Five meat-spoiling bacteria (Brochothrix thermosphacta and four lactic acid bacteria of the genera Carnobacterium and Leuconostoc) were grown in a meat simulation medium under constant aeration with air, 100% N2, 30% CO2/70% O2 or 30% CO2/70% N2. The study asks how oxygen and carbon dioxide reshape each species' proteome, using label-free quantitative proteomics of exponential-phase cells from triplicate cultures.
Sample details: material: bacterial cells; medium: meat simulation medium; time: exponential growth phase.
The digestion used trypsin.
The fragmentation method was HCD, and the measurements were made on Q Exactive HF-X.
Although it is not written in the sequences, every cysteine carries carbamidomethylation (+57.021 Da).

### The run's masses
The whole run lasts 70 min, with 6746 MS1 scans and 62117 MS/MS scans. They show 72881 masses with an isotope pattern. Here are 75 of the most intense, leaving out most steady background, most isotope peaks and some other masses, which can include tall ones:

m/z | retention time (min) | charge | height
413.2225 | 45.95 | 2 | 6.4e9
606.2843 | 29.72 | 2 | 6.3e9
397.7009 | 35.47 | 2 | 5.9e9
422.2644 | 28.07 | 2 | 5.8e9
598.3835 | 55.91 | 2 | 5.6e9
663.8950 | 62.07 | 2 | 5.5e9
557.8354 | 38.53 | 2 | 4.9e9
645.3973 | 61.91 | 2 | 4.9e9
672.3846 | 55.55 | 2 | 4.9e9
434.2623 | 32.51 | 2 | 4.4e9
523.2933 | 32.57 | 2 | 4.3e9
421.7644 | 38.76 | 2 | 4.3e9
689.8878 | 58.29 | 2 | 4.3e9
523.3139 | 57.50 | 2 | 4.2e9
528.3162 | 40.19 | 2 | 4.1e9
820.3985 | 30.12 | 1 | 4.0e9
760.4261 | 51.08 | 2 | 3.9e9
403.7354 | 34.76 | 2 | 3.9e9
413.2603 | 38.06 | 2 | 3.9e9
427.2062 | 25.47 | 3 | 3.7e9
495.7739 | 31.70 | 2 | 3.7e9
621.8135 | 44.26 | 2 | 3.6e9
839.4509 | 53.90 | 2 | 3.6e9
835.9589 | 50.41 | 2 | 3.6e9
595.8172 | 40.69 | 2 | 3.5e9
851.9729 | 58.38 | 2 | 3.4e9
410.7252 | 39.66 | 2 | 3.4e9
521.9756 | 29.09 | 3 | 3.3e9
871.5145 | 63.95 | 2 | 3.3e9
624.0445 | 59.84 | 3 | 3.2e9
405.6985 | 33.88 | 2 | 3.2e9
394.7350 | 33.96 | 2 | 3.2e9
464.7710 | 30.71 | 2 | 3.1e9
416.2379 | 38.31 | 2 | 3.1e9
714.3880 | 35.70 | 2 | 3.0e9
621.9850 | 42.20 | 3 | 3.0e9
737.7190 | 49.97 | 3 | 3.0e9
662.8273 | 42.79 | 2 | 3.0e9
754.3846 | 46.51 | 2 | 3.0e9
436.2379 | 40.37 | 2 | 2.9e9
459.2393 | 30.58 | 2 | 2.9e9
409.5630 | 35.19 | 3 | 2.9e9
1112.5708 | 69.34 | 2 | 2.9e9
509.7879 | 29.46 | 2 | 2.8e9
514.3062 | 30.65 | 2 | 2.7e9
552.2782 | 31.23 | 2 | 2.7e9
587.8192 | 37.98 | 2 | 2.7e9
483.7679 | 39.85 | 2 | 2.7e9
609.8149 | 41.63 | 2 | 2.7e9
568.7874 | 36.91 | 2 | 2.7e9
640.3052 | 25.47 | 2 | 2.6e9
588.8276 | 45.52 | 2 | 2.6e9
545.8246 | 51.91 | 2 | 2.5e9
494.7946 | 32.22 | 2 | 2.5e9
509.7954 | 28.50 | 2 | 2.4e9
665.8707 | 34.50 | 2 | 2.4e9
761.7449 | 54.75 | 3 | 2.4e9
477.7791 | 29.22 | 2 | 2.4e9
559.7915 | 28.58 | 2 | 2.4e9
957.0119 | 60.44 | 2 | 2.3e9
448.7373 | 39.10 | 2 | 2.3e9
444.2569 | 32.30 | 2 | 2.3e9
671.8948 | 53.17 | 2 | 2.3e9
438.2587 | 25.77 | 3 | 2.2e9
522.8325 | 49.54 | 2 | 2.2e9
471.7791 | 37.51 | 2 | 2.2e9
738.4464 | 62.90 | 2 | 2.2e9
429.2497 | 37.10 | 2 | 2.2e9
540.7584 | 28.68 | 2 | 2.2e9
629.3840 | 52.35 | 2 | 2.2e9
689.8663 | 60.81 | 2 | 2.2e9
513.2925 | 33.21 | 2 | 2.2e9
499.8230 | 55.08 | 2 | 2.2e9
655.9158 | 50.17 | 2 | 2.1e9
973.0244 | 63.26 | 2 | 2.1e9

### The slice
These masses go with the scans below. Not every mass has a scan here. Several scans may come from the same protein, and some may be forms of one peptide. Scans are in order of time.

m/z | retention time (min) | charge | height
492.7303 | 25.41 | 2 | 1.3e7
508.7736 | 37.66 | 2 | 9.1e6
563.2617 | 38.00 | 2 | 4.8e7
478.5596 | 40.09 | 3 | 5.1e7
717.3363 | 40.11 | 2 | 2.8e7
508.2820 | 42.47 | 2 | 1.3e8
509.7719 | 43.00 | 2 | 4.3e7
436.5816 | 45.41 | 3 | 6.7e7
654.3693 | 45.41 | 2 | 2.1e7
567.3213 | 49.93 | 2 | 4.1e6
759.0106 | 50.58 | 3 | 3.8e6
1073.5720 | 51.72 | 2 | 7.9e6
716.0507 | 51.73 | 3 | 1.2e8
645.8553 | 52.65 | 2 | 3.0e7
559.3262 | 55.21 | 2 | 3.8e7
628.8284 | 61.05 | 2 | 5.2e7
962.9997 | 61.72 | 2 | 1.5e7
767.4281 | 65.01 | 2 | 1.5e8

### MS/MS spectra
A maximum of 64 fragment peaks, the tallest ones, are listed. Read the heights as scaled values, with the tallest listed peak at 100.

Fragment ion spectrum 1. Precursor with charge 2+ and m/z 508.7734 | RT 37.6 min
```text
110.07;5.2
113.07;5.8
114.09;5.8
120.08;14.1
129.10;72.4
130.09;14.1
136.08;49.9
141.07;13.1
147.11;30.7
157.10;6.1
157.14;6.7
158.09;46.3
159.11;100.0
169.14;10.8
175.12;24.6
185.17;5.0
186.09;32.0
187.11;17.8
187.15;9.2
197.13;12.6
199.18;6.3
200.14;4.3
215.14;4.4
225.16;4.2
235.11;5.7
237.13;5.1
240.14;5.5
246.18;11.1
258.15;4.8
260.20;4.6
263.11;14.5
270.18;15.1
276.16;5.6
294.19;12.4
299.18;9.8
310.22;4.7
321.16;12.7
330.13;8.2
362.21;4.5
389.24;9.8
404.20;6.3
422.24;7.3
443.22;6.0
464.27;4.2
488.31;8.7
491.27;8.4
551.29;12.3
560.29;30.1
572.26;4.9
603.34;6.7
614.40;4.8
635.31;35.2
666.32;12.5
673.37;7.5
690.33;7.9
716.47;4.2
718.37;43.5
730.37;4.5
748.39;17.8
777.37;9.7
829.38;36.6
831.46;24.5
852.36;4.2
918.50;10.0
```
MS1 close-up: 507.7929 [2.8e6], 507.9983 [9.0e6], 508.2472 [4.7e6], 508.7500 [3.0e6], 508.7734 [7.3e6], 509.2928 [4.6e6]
Assignment: NAIN(+0.98)DVLEK (confidence 0.99)
Protein: lipoate--protein ligase (CKN69_08190, A0A2R7ZZB9)
Labelled peaks: 129.10: y1-H2O; 158.09: a2; 718.37: y6; 186.09: b2; 147.11: y1; 831.46: y7; 130.09: y1-NH3; 299.18: b3; 389.24: y3; 488.31: y4; 330.13: int N(+0.98)DV; 603.34: y5; 443.22: int IN(+0.98)DV; 276.16: y2; 258.15: y2-H2O

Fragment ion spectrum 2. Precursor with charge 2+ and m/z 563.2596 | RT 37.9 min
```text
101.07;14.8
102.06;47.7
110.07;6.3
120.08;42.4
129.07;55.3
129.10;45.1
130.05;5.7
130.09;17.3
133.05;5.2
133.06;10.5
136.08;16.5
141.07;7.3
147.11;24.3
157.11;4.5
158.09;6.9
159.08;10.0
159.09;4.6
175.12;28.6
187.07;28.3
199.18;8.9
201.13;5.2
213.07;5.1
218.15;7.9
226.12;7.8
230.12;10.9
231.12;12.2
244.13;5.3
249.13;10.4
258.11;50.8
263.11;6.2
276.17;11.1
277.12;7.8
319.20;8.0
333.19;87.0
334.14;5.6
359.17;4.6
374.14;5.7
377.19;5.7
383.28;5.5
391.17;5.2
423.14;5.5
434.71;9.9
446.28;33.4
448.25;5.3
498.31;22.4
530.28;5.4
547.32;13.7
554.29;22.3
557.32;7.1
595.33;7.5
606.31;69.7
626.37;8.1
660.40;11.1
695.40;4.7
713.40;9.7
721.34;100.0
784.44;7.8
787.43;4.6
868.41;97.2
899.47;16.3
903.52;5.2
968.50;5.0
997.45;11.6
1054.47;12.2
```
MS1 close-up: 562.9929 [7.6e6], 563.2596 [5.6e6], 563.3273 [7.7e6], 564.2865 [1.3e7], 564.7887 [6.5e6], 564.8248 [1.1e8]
Assignment: AGEFDCIGTR (confidence 0.99)
Protein: Glycosyltransferase (CKN69_00240, A0A2R7ZXS3)
Labelled peaks: 721.34: y6; 868.41: y7; 333.19: y3; 606.31: y5; 129.07: b2; 258.11: b3; 102.06: Imm-E; 120.08: Imm-F; 446.28: y4; 175.12: y1; 187.07: int GE; 101.07: a2; 1054.47: y9; 997.45: y8; 276.17: y2; 230.12: a3; 249.13: int EF-CO; 159.08: int GT; 434.71: y7^2+; 277.12: int EF; 141.07: int GT-H2O; 158.09: y1-NH3; 263.11: int FD; 334.14: int GEF; 423.14: int FDC; 133.05: Imm-C(cam); 157.11: y1-H2O

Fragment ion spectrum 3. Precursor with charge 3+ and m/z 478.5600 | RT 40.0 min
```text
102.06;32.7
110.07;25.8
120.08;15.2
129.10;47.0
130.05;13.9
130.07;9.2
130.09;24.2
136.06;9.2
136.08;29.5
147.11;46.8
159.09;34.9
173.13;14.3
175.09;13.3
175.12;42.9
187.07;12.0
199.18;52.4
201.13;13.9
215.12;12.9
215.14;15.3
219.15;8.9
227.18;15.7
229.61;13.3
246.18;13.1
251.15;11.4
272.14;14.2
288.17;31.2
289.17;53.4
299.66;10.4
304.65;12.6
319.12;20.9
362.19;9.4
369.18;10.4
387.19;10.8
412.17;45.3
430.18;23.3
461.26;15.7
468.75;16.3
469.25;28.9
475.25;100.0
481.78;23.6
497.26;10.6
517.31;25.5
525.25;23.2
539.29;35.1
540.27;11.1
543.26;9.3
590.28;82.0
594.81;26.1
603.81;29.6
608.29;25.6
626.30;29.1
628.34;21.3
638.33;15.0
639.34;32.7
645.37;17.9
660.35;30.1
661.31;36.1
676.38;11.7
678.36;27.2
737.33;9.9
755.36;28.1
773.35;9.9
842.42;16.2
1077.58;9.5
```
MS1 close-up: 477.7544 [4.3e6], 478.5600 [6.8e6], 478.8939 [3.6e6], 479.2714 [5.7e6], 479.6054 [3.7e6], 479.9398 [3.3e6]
Assignment: EYHLTEADWNR (confidence 0.99)
Protein: lipoate--protein ligase (CKN69_08190, A0A2R7ZZB9)
Labelled peaks: 475.25: y3; 590.28: y4; 289.17: y2; 412.17: b3-H2O; 175.12: y1; 661.31: y5; 159.09: Imm-W; 102.06: a1; 136.08: Imm-Y; 626.30: b5-H2O; 110.07: Imm-H; 430.18: b3; 525.25: b4-H2O; 272.14: y2-NH3; 229.61: y3-NH3^2+; 543.26: b4

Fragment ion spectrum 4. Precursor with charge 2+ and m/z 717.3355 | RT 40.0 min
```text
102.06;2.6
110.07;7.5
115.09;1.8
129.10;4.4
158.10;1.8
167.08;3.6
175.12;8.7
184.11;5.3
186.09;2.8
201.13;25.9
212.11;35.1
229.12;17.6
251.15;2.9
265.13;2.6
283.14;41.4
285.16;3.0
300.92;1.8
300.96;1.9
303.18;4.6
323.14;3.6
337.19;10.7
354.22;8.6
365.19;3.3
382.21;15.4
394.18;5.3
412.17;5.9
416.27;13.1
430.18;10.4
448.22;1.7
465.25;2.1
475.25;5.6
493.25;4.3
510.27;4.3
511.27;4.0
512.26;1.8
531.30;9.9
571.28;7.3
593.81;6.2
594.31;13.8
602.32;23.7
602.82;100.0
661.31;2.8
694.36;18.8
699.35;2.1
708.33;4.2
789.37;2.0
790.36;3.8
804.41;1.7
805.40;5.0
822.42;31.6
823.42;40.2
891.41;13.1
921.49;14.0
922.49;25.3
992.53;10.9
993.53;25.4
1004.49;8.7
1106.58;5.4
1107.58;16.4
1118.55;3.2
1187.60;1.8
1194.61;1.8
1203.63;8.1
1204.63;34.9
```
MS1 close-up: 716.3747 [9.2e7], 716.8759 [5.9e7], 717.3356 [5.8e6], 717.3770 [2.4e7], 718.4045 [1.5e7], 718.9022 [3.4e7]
The same neutral mass as scan 3, in a different charge state and at about the same time. The peaks in common include that scan's b3, y1, y3 and y5.
Assignment: EYHLTEADWNR (confidence 0.90)
Protein: lipoate--protein ligase (CKN69_08190, A0A2R7ZZB9)
Labelled peaks: 891.41: y7; 430.18: b3; 1004.49: y8; 175.12: y1; 110.07: Imm-H; 571.28: y9^2+; 412.17: b3-H2O; 475.25: y3; 708.33: p-H2O^2+; 790.36: y6; 661.31: y5; 102.06: a1; 158.10: y1-NH3
Probably mixed in: VEPNAVQYDLQR (2+), giving 229.12: b2; 303.18: y2; 416.27: y3; 531.30: y4; 694.36: y5; 822.42: y6; 921.49: y7; 992.53: y8; 1106.58: y9; 1203.63: y10

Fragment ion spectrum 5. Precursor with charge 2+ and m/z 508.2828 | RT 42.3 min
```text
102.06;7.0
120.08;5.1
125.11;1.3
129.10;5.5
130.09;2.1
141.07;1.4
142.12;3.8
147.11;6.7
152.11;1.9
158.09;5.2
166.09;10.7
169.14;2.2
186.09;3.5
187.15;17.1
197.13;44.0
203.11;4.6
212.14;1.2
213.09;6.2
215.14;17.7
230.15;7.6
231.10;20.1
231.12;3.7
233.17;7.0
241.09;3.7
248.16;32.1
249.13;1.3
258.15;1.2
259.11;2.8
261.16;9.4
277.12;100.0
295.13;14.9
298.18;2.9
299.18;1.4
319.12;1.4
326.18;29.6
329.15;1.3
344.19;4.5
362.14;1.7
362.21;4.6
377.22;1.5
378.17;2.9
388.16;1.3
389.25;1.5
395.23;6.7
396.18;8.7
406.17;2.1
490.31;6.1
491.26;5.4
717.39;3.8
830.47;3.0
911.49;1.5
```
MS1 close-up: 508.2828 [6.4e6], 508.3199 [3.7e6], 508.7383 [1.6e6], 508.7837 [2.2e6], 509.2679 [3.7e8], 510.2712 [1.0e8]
Compared with scan 1, the neutral mass is about 0.98 Da lighter. The peaks in common include scan 1's b2, b3, y1 and y3. Shifted by that mass: scan 1's y6 to 717.39, y7 to 830.47.
Assignment: NAINDVLEK (confidence 0.90)
Protein: lipoate--protein ligase (CKN69_08190, A0A2R7ZZB9)
Labelled peaks: 102.06: Imm-E; 147.11: y1; 129.10: y1-H2O; 158.09: a2; 717.39: y6; 186.09: b2; 830.47: y7; 130.09: y1-NH3; 389.25: y3; 299.18: b3; 258.15: y2-H2O

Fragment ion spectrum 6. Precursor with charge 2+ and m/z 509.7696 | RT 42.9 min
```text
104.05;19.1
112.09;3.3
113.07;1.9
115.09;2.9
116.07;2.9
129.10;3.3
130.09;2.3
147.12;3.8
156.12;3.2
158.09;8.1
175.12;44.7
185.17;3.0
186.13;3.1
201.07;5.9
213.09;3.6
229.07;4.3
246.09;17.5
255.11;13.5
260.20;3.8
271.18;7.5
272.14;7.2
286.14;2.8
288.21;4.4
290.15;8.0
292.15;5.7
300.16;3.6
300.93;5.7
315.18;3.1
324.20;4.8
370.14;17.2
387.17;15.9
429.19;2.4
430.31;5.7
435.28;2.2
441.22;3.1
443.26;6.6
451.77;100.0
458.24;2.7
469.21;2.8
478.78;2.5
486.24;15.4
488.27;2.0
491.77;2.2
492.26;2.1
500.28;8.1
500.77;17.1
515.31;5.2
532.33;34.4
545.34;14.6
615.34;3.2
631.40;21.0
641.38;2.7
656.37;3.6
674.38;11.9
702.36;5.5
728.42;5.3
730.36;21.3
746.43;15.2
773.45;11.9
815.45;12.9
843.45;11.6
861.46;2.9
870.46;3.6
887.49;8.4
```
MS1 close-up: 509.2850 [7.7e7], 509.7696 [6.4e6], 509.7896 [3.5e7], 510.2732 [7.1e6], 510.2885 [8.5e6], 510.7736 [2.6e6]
Assignment: MNVEN(+0.98)GLLK (confidence 0.99)
Protein: lipoate--protein ligase (CKN69_08190, A0A2R7ZZB9)
Labelled peaks: 104.05: Imm-M; 246.09: b2; 500.77: p-H2O^2+; 545.34: y5; 773.45: y7; 674.38: y6; 887.49: y8; 430.31: y4; 229.07: b2-NH3; 260.20: y2; 147.12: y1; 656.37: y6-H2O; 129.10: y1-H2O; 130.09: y1-NH3

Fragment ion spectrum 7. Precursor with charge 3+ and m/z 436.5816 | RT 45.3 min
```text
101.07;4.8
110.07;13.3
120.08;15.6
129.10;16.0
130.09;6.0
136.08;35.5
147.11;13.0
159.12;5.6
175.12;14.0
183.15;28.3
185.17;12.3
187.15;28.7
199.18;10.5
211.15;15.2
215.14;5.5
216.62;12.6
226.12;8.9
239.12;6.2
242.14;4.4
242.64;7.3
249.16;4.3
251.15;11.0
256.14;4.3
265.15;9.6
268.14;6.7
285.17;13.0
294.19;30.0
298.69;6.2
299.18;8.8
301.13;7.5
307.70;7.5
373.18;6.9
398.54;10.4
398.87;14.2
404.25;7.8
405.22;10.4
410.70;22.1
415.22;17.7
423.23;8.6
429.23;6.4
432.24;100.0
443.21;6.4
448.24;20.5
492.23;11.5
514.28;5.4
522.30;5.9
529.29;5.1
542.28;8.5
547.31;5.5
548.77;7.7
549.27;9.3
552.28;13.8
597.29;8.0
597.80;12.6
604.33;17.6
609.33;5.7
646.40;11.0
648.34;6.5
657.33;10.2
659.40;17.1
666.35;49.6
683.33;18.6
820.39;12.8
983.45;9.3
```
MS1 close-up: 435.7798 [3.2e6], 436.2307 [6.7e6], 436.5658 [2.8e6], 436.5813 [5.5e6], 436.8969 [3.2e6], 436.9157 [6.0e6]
Assignment: QRFPIGSVEFK (confidence 0.99)
Protein: lipoate--protein ligase (CKN69_08190, A0A2R7ZZB9)
Labelled peaks: 432.24: b3; 666.35: y6; 294.19: y2; 415.22: b3-NH3; 129.10: y1-H2O; 120.08: Imm-F; 147.11: y1; 285.17: b2; 216.62: b3^2+; 405.22: y3-H2O; 265.15: b4^2+; 423.23: y3; 404.25: a3; 373.18: int GSVE; 268.14: b2-NH3; 648.34: y6-H2O; 130.09: y1-NH3; 522.30: y4; 609.33: y5; 529.29: b4; 101.07: a1
Probably mixed in: LPLYHMDVYR (3+), giving 175.12: y1; 211.15: b2; 552.28: y4; 683.33: y5; 820.39: y6; 983.45: y7

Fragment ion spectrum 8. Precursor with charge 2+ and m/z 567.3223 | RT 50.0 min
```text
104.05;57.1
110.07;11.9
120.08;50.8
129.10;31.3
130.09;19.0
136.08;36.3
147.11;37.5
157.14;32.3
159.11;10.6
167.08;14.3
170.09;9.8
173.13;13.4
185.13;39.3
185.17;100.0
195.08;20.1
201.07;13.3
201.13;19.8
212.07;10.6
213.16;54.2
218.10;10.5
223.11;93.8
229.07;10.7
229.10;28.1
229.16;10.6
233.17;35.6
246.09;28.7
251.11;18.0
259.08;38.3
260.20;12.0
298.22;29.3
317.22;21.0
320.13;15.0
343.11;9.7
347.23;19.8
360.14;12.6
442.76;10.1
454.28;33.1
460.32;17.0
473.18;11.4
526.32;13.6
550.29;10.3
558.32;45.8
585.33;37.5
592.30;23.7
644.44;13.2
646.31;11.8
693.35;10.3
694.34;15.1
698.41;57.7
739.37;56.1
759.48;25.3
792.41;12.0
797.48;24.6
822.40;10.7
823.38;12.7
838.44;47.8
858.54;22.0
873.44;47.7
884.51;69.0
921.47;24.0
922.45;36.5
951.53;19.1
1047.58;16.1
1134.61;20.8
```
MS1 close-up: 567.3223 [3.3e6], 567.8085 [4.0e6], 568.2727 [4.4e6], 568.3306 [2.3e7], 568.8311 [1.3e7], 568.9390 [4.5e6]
Assignment: QM(+15.99)VDAILSLK (confidence 0.99)
Protein: Glycosyltransferase (CKN69_00240, A0A2R7ZXS3)
Labelled peaks: 104.05: Imm-M; 558.32: p-H2O^2+; 259.08: b2-NH3; 147.11: y1; 129.10: y1-H2O; 759.48: y7; 858.54: y8; 347.23: y3; 130.09: y1-NH3; 460.32: y4; 644.44: y6; 260.20: y2; 473.18: b4-NH3

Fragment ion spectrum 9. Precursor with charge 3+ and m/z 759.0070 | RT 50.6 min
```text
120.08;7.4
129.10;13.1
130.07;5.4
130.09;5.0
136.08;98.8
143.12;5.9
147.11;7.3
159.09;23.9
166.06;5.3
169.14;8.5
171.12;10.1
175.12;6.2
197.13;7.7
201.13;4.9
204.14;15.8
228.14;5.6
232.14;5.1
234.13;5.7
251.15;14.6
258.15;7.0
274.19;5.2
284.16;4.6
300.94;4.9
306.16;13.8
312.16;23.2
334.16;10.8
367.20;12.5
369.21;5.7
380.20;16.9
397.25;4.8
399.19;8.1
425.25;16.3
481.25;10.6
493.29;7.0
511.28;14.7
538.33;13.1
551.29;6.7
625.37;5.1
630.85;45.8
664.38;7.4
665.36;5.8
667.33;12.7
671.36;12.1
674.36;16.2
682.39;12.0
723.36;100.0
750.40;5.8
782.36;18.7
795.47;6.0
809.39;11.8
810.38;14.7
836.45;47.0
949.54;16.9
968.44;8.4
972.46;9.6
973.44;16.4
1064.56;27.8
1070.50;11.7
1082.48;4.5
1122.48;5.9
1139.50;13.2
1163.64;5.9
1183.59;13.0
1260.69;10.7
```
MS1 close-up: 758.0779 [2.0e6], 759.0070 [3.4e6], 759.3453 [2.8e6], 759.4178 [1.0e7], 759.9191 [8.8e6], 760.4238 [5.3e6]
Assignment: IHEISN(+0.98)DYYGNWDWNYGK (confidence 0.85); else IHEISNDYYGNWDWNYGK as its M+1 isotope (confidence 0.05)
Protein: lipoate--protein ligase (CKN69_08190, A0A2R7ZZB9)
Labelled peaks (first sequence): 136.08: Imm-Y; 159.09: Imm-W; 782.36: y6; 380.20: b3; 973.44: b8; 204.14: y2; 810.38: b7; 251.15: b2; 1139.50: y9; 129.10: y1-H2O; 667.33: y5; 367.20: y3; 481.25: y4; 968.44: y7; 147.11: y1; 493.29: b4; 1122.48: y9-NH3; 130.09: y1-NH3; 1082.48: y8

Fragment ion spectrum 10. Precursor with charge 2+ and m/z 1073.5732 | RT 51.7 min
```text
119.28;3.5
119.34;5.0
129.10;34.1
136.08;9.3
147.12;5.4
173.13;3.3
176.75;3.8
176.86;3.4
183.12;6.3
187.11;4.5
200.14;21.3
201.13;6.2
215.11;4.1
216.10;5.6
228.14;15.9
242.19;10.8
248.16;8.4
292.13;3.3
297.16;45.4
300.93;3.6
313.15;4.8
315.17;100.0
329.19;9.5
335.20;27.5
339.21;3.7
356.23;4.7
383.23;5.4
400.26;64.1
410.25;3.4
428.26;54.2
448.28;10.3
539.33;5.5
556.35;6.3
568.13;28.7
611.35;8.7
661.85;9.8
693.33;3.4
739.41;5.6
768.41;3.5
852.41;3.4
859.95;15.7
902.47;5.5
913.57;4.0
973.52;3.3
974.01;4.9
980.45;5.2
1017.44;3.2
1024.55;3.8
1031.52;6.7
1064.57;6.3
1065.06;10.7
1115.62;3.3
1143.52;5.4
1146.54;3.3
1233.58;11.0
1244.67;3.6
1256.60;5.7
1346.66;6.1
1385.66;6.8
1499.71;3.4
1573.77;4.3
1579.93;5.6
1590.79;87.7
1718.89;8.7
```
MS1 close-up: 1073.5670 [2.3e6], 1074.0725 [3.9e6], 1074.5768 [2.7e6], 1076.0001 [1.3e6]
Assignment: VTNIKPFLSDEYQYISTK (confidence 0.99)
Protein: lipoate--protein ligase (CKN69_08190, A0A2R7ZZB9)
Labelled peaks: 315.17: b3; 1590.79: y13; 400.26: a4; 428.26: b4; 297.16: b3-H2O; 129.10: y1-H2O; 335.20: y3; 200.14: int NI-CO; 228.14: int NI; 859.95: y14^2+; 1233.58: y10; 242.19: int IK; 1065.06: p-NH3^2+; 448.28: y4; 329.19: int TNI; 136.08: Imm-Y; 1718.89: y14; 611.35: y5; 248.16: y2; 1031.52: y8; 556.35: b5; 1064.57: p-H2O^2+; 183.12: b2-H2O; 201.13: b2; 1346.66: y11; 216.10: int TN; 739.41: y6; 902.47: y7; 539.33: b5-NH3; 147.12: y1; 356.23: int NIK; 1573.77: y13-NH3; 913.57: b8; 1244.67: b11; 768.41: b13^2+; 410.25: b4-H2O; 1115.62: b10; 173.13: a2; 1146.54: y9; 292.13: int YQ

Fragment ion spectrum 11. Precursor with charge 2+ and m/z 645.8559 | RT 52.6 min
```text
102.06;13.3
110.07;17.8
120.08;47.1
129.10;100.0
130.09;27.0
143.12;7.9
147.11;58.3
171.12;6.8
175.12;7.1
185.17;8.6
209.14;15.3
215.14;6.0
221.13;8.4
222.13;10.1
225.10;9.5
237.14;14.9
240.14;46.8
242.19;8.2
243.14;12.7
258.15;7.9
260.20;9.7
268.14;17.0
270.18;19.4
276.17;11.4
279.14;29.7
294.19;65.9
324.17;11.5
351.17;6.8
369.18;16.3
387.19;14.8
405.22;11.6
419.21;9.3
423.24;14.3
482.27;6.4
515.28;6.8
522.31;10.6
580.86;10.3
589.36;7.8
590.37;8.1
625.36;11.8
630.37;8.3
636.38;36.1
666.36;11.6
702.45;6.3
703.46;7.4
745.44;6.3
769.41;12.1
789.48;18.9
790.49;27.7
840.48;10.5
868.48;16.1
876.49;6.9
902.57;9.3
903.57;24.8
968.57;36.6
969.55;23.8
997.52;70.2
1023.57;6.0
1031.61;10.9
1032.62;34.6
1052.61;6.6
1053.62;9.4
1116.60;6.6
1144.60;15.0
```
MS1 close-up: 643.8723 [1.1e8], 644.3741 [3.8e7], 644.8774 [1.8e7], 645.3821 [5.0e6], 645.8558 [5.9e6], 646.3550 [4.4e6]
Relative to scan 7, the neutral mass is about 17.03 Da lighter. Recurring here: that scan's y1, y2 and y6. Moved by the same mass: that scan's b2 to 268.14.
Assignment: (-17.03)-QRFPIGSVEFK (confidence 0.99)
Protein: lipoate--protein ligase (CKN69_08190, A0A2R7ZZB9)
Labelled peaks: 129.10: y1-H2O; 997.52: b9; 294.19: y2; 147.11: y1; 120.08: Imm-F; 130.09: y1-NH3; 268.14: b2; 868.48: b8; 1144.60: b10; 102.06: Imm-E; 769.41: b7; 625.36: b5; 405.22: y3-H2O; 666.36: y6; 276.17: y2-H2O; 840.48: a8; 876.49: y8; 1116.60: a10; 1023.57: y9
Probably mixed in: EKELSLSELLK (2+), giving 258.15: b2; 260.20: y2; 387.19: b3; 589.36: y5; 702.45: y6; 789.48: y7; 902.57: y8; 1031.61: y9

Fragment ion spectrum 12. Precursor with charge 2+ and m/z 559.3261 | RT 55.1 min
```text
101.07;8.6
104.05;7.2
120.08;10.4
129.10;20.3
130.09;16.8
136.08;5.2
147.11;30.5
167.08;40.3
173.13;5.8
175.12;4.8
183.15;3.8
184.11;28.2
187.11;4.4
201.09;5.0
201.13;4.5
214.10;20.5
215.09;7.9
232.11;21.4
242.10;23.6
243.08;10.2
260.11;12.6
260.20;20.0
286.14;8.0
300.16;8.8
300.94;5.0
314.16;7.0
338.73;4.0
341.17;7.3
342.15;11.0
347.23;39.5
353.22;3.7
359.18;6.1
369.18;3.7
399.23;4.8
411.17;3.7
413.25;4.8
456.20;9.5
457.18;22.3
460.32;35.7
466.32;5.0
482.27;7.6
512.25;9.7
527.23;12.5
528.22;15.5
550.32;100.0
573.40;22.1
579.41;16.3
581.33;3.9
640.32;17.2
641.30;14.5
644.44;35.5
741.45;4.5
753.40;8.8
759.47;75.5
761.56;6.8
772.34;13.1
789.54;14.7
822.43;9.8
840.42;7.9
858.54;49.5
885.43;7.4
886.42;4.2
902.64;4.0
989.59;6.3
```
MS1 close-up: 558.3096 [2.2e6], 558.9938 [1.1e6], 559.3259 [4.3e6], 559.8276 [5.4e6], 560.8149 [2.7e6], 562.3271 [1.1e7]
Compared with scan 8, the neutral mass is about 15.99 Da lighter. Recurring here: that scan's y1, y2, y3, y4, y6, y7 and y8.
Assignment: QMVDAILSLK (confidence 0.99)
Protein: Glycosyltransferase (CKN69_00240, A0A2R7ZXS3)
Labelled peaks: 550.32: p-H2O^2+; 759.47: y7; 858.54: y8; 347.23: y3; 460.32: y4; 644.44: y6; 147.11: y1; 242.10: b2-H2O; 457.18: b4-NH3; 573.40: y5; 232.11: a2; 129.10: y1-H2O; 260.20: y2; 640.32: b6-H2O; 130.09: y1-NH3; 528.22: b5-NH3; 641.30: b6-NH3; 260.11: b2; 527.23: b5-H2O; 342.15: b3-NH3; 243.08: b2-NH3; 456.20: b4-H2O; 753.40: b7-H2O; 300.16: int DAI; 101.07: a1; 286.14: int VDA; 341.17: b3-H2O; 104.05: Imm-M; 989.59: y9; 359.18: b3; 173.13: int LS-CO; 399.23: int VDAI; 413.25: int DAIL; 201.13: int LS
Probably mixed in: RPVILPIIMESSYR (3+), giving 175.12: y1; 466.32: b4; 579.41: b5; 772.34: y6; 789.54: b7; 885.43: y7

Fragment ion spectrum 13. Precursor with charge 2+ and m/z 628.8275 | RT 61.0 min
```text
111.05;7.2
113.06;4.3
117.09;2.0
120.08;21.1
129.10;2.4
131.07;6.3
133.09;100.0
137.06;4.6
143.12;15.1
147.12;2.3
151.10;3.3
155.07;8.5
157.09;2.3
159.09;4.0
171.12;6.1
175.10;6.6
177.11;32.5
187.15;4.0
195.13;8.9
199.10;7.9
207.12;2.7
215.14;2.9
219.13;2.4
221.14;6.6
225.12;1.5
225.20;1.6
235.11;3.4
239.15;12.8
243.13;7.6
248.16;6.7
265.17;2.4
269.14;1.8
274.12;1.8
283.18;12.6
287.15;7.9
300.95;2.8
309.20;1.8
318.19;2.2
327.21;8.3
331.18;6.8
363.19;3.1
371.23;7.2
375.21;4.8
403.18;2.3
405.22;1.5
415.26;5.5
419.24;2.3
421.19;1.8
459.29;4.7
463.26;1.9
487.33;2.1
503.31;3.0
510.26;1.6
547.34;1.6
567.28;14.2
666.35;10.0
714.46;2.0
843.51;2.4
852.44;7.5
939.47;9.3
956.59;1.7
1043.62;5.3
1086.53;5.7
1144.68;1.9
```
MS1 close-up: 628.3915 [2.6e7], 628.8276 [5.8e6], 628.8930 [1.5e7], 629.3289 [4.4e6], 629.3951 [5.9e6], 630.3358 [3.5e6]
Assignment: GIFSWVGFDTK (confidence 0.99)
Protein: Glycosyltransferase (CKN69_00240, A0A2R7ZXS3)
Labelled peaks: 120.08: Imm-F; 143.12: a2; 567.28: y5; 666.35: y6; 939.47: y8; 852.44: y7; 248.16: y2; 171.12: b2; 1086.53: y9; 159.09: Imm-W; 363.19: y3; 129.10: y1-H2O; 147.12: y1; 318.19: b3; 510.26: y4; 405.22: b4

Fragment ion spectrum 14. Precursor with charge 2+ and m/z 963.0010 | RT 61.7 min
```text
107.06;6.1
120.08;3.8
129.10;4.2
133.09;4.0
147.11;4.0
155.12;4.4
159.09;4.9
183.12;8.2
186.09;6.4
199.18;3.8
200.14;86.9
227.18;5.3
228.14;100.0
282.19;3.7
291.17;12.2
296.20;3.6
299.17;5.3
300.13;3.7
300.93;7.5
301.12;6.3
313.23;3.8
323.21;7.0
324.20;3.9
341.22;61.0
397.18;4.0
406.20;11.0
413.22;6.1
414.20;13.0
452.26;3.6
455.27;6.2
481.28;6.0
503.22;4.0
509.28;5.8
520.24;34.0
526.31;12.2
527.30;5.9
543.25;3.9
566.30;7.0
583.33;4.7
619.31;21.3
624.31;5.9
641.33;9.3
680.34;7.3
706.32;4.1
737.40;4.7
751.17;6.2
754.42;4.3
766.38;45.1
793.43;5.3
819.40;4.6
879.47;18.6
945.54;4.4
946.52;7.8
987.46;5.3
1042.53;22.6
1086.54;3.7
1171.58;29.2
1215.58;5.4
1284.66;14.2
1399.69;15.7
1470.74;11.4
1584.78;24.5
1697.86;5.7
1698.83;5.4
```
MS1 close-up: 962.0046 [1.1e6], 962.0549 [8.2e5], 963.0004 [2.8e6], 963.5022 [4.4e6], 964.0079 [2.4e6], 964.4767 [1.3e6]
Assignment: NLINADIEYIFVNDGSK (confidence 0.99)
Protein: Glycosyltransferase (CKN69_00240, A0A2R7ZXS3)
Labelled peaks: 228.14: b2; 200.14: a2; 341.22: b3; 766.38: y7; 520.24: y5; 1171.58: y10; 1584.78: y14; 1042.53: y9; 619.31: y6; 879.47: y8; 1399.69: y12; 1284.66: y11; 414.20: int INAD; 291.17: y3; 526.31: b5; 1470.74: y13; 406.20: y4; 641.33: b6; 323.21: b3-H2O; 186.09: int NA; 301.12: int NAD; 455.27: b4; 624.31: b6-NH3; 509.28: b5-NH3; 1697.86: y15; 299.17: int INA; 227.18: int LI; 737.40: b7-NH3; 754.42: b7; 129.10: y1-H2O; 147.11: y1; 503.22: y5-NH3; 324.20: b3-NH3; 313.23: a3; 120.08: Imm-F; 199.18: int LI-CO

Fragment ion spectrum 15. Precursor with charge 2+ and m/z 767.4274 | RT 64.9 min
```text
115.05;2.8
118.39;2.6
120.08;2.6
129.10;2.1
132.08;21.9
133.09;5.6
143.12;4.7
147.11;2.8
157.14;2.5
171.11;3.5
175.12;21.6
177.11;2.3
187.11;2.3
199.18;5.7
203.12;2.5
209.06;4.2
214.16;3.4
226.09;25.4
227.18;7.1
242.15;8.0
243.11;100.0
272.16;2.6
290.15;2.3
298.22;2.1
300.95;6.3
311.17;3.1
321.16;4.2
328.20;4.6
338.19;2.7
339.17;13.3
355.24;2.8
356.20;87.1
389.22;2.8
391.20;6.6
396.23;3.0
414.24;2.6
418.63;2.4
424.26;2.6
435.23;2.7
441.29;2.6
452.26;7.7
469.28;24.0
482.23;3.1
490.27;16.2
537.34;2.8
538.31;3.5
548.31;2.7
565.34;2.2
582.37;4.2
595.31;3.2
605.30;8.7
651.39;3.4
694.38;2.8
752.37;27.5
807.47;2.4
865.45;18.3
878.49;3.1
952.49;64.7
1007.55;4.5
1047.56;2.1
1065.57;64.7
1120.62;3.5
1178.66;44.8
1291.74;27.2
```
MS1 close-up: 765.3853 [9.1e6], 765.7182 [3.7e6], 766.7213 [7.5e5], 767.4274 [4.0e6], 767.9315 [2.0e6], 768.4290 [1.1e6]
Assignment: NQLLLSIFDVTDR (confidence 0.99)
Protein: lipoate--protein ligase (CKN69_08190, A0A2R7ZZB9)
Labelled peaks: 243.11: b2; 356.20: b3; 952.49: y8; 1065.57: y9; 1178.66: y10; 752.37: y6; 1291.74: y11; 226.09: b2-NH3; 469.28: b4; 175.12: y1; 865.45: y7; 490.27: y4; 339.17: b3-NH3; 605.30: y5; 242.15: int QL; 452.26: b4-NH3; 227.18: int LL; 391.20: y3; 199.18: int LL-CO; 328.20: a3; 582.37: b5; 214.16: int QL-CO; 651.39: b6-H2O; 355.24: int QLL; 338.19: b3-H2O; 120.08: Imm-F; 290.15: y2; 565.34: b5-NH3; 1047.56: y9-H2O
Probably mixed in: GLTAAIEAIVLYDGK (2+), giving 147.11: y1; 171.11: b2; 272.16: b3; 414.24: b5; 482.23: y4; 595.31: y5; 694.38: y6; 807.47: y7; 1007.55: y9

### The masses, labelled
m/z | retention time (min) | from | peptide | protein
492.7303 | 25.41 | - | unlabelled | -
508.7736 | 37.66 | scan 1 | NAIN(+0.98)DVLEK | lipoate--protein ligase (A0A2R7ZZB9)
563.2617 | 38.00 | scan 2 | AGEFDCIGTR | Glycosyltransferase (A0A2R7ZXS3)
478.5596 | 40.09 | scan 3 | EYHLTEADWNR | lipoate--protein ligase (A0A2R7ZZB9)
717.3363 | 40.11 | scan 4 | EYHLTEADWNR | lipoate--protein ligase (A0A2R7ZZB9)
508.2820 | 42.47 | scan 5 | NAINDVLEK | lipoate--protein ligase (A0A2R7ZZB9)
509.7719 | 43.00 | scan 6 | MNVEN(+0.98)GLLK | lipoate--protein ligase (A0A2R7ZZB9)
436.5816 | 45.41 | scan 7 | QRFPIGSVEFK | lipoate--protein ligase (A0A2R7ZZB9)
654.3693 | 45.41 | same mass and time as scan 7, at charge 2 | QRFPIGSVEFK | lipoate--protein ligase (A0A2R7ZZB9)
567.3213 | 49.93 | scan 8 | QM(+15.99)VDAILSLK | Glycosyltransferase (A0A2R7ZXS3)
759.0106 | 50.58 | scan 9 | IHEISN(+0.98)DYYGNWDWNYGK | lipoate--protein ligase (A0A2R7ZZB9)
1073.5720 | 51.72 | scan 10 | VTNIKPFLSDEYQYISTK | lipoate--protein ligase (A0A2R7ZZB9)
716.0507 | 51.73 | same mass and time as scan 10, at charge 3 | VTNIKPFLSDEYQYISTK | lipoate--protein ligase (A0A2R7ZZB9)
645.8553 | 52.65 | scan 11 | (-17.03)-QRFPIGSVEFK | lipoate--protein ligase (A0A2R7ZZB9)
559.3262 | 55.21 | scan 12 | QMVDAILSLK | Glycosyltransferase (A0A2R7ZXS3)
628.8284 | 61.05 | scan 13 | GIFSWVGFDTK | Glycosyltransferase (A0A2R7ZXS3)
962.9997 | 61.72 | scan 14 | NLINADIEYIFVNDGSK | Glycosyltransferase (A0A2R7ZXS3)
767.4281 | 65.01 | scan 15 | NQLLLSIFDVTDR | lipoate--protein ligase (A0A2R7ZZB9)

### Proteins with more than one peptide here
- Scans 1, 3, 4, 5, 6, 7, 9, 10, 11 and 15: 7 peptides of lipoate--protein ligase (CKN69_08190, A0A2R7ZZB9). These scans cover residues 183-200, 204-216, 221-249, 259-278 and 307-315 of its 335 residues.
- Scans 2, 8, 12, 13 and 14: 4 peptides of Glycosyltransferase (CKN69_00240, A0A2R7ZXS3). These scans cover residues 33-49, 117-126, 169-178 and 186-196 of its 316 residues.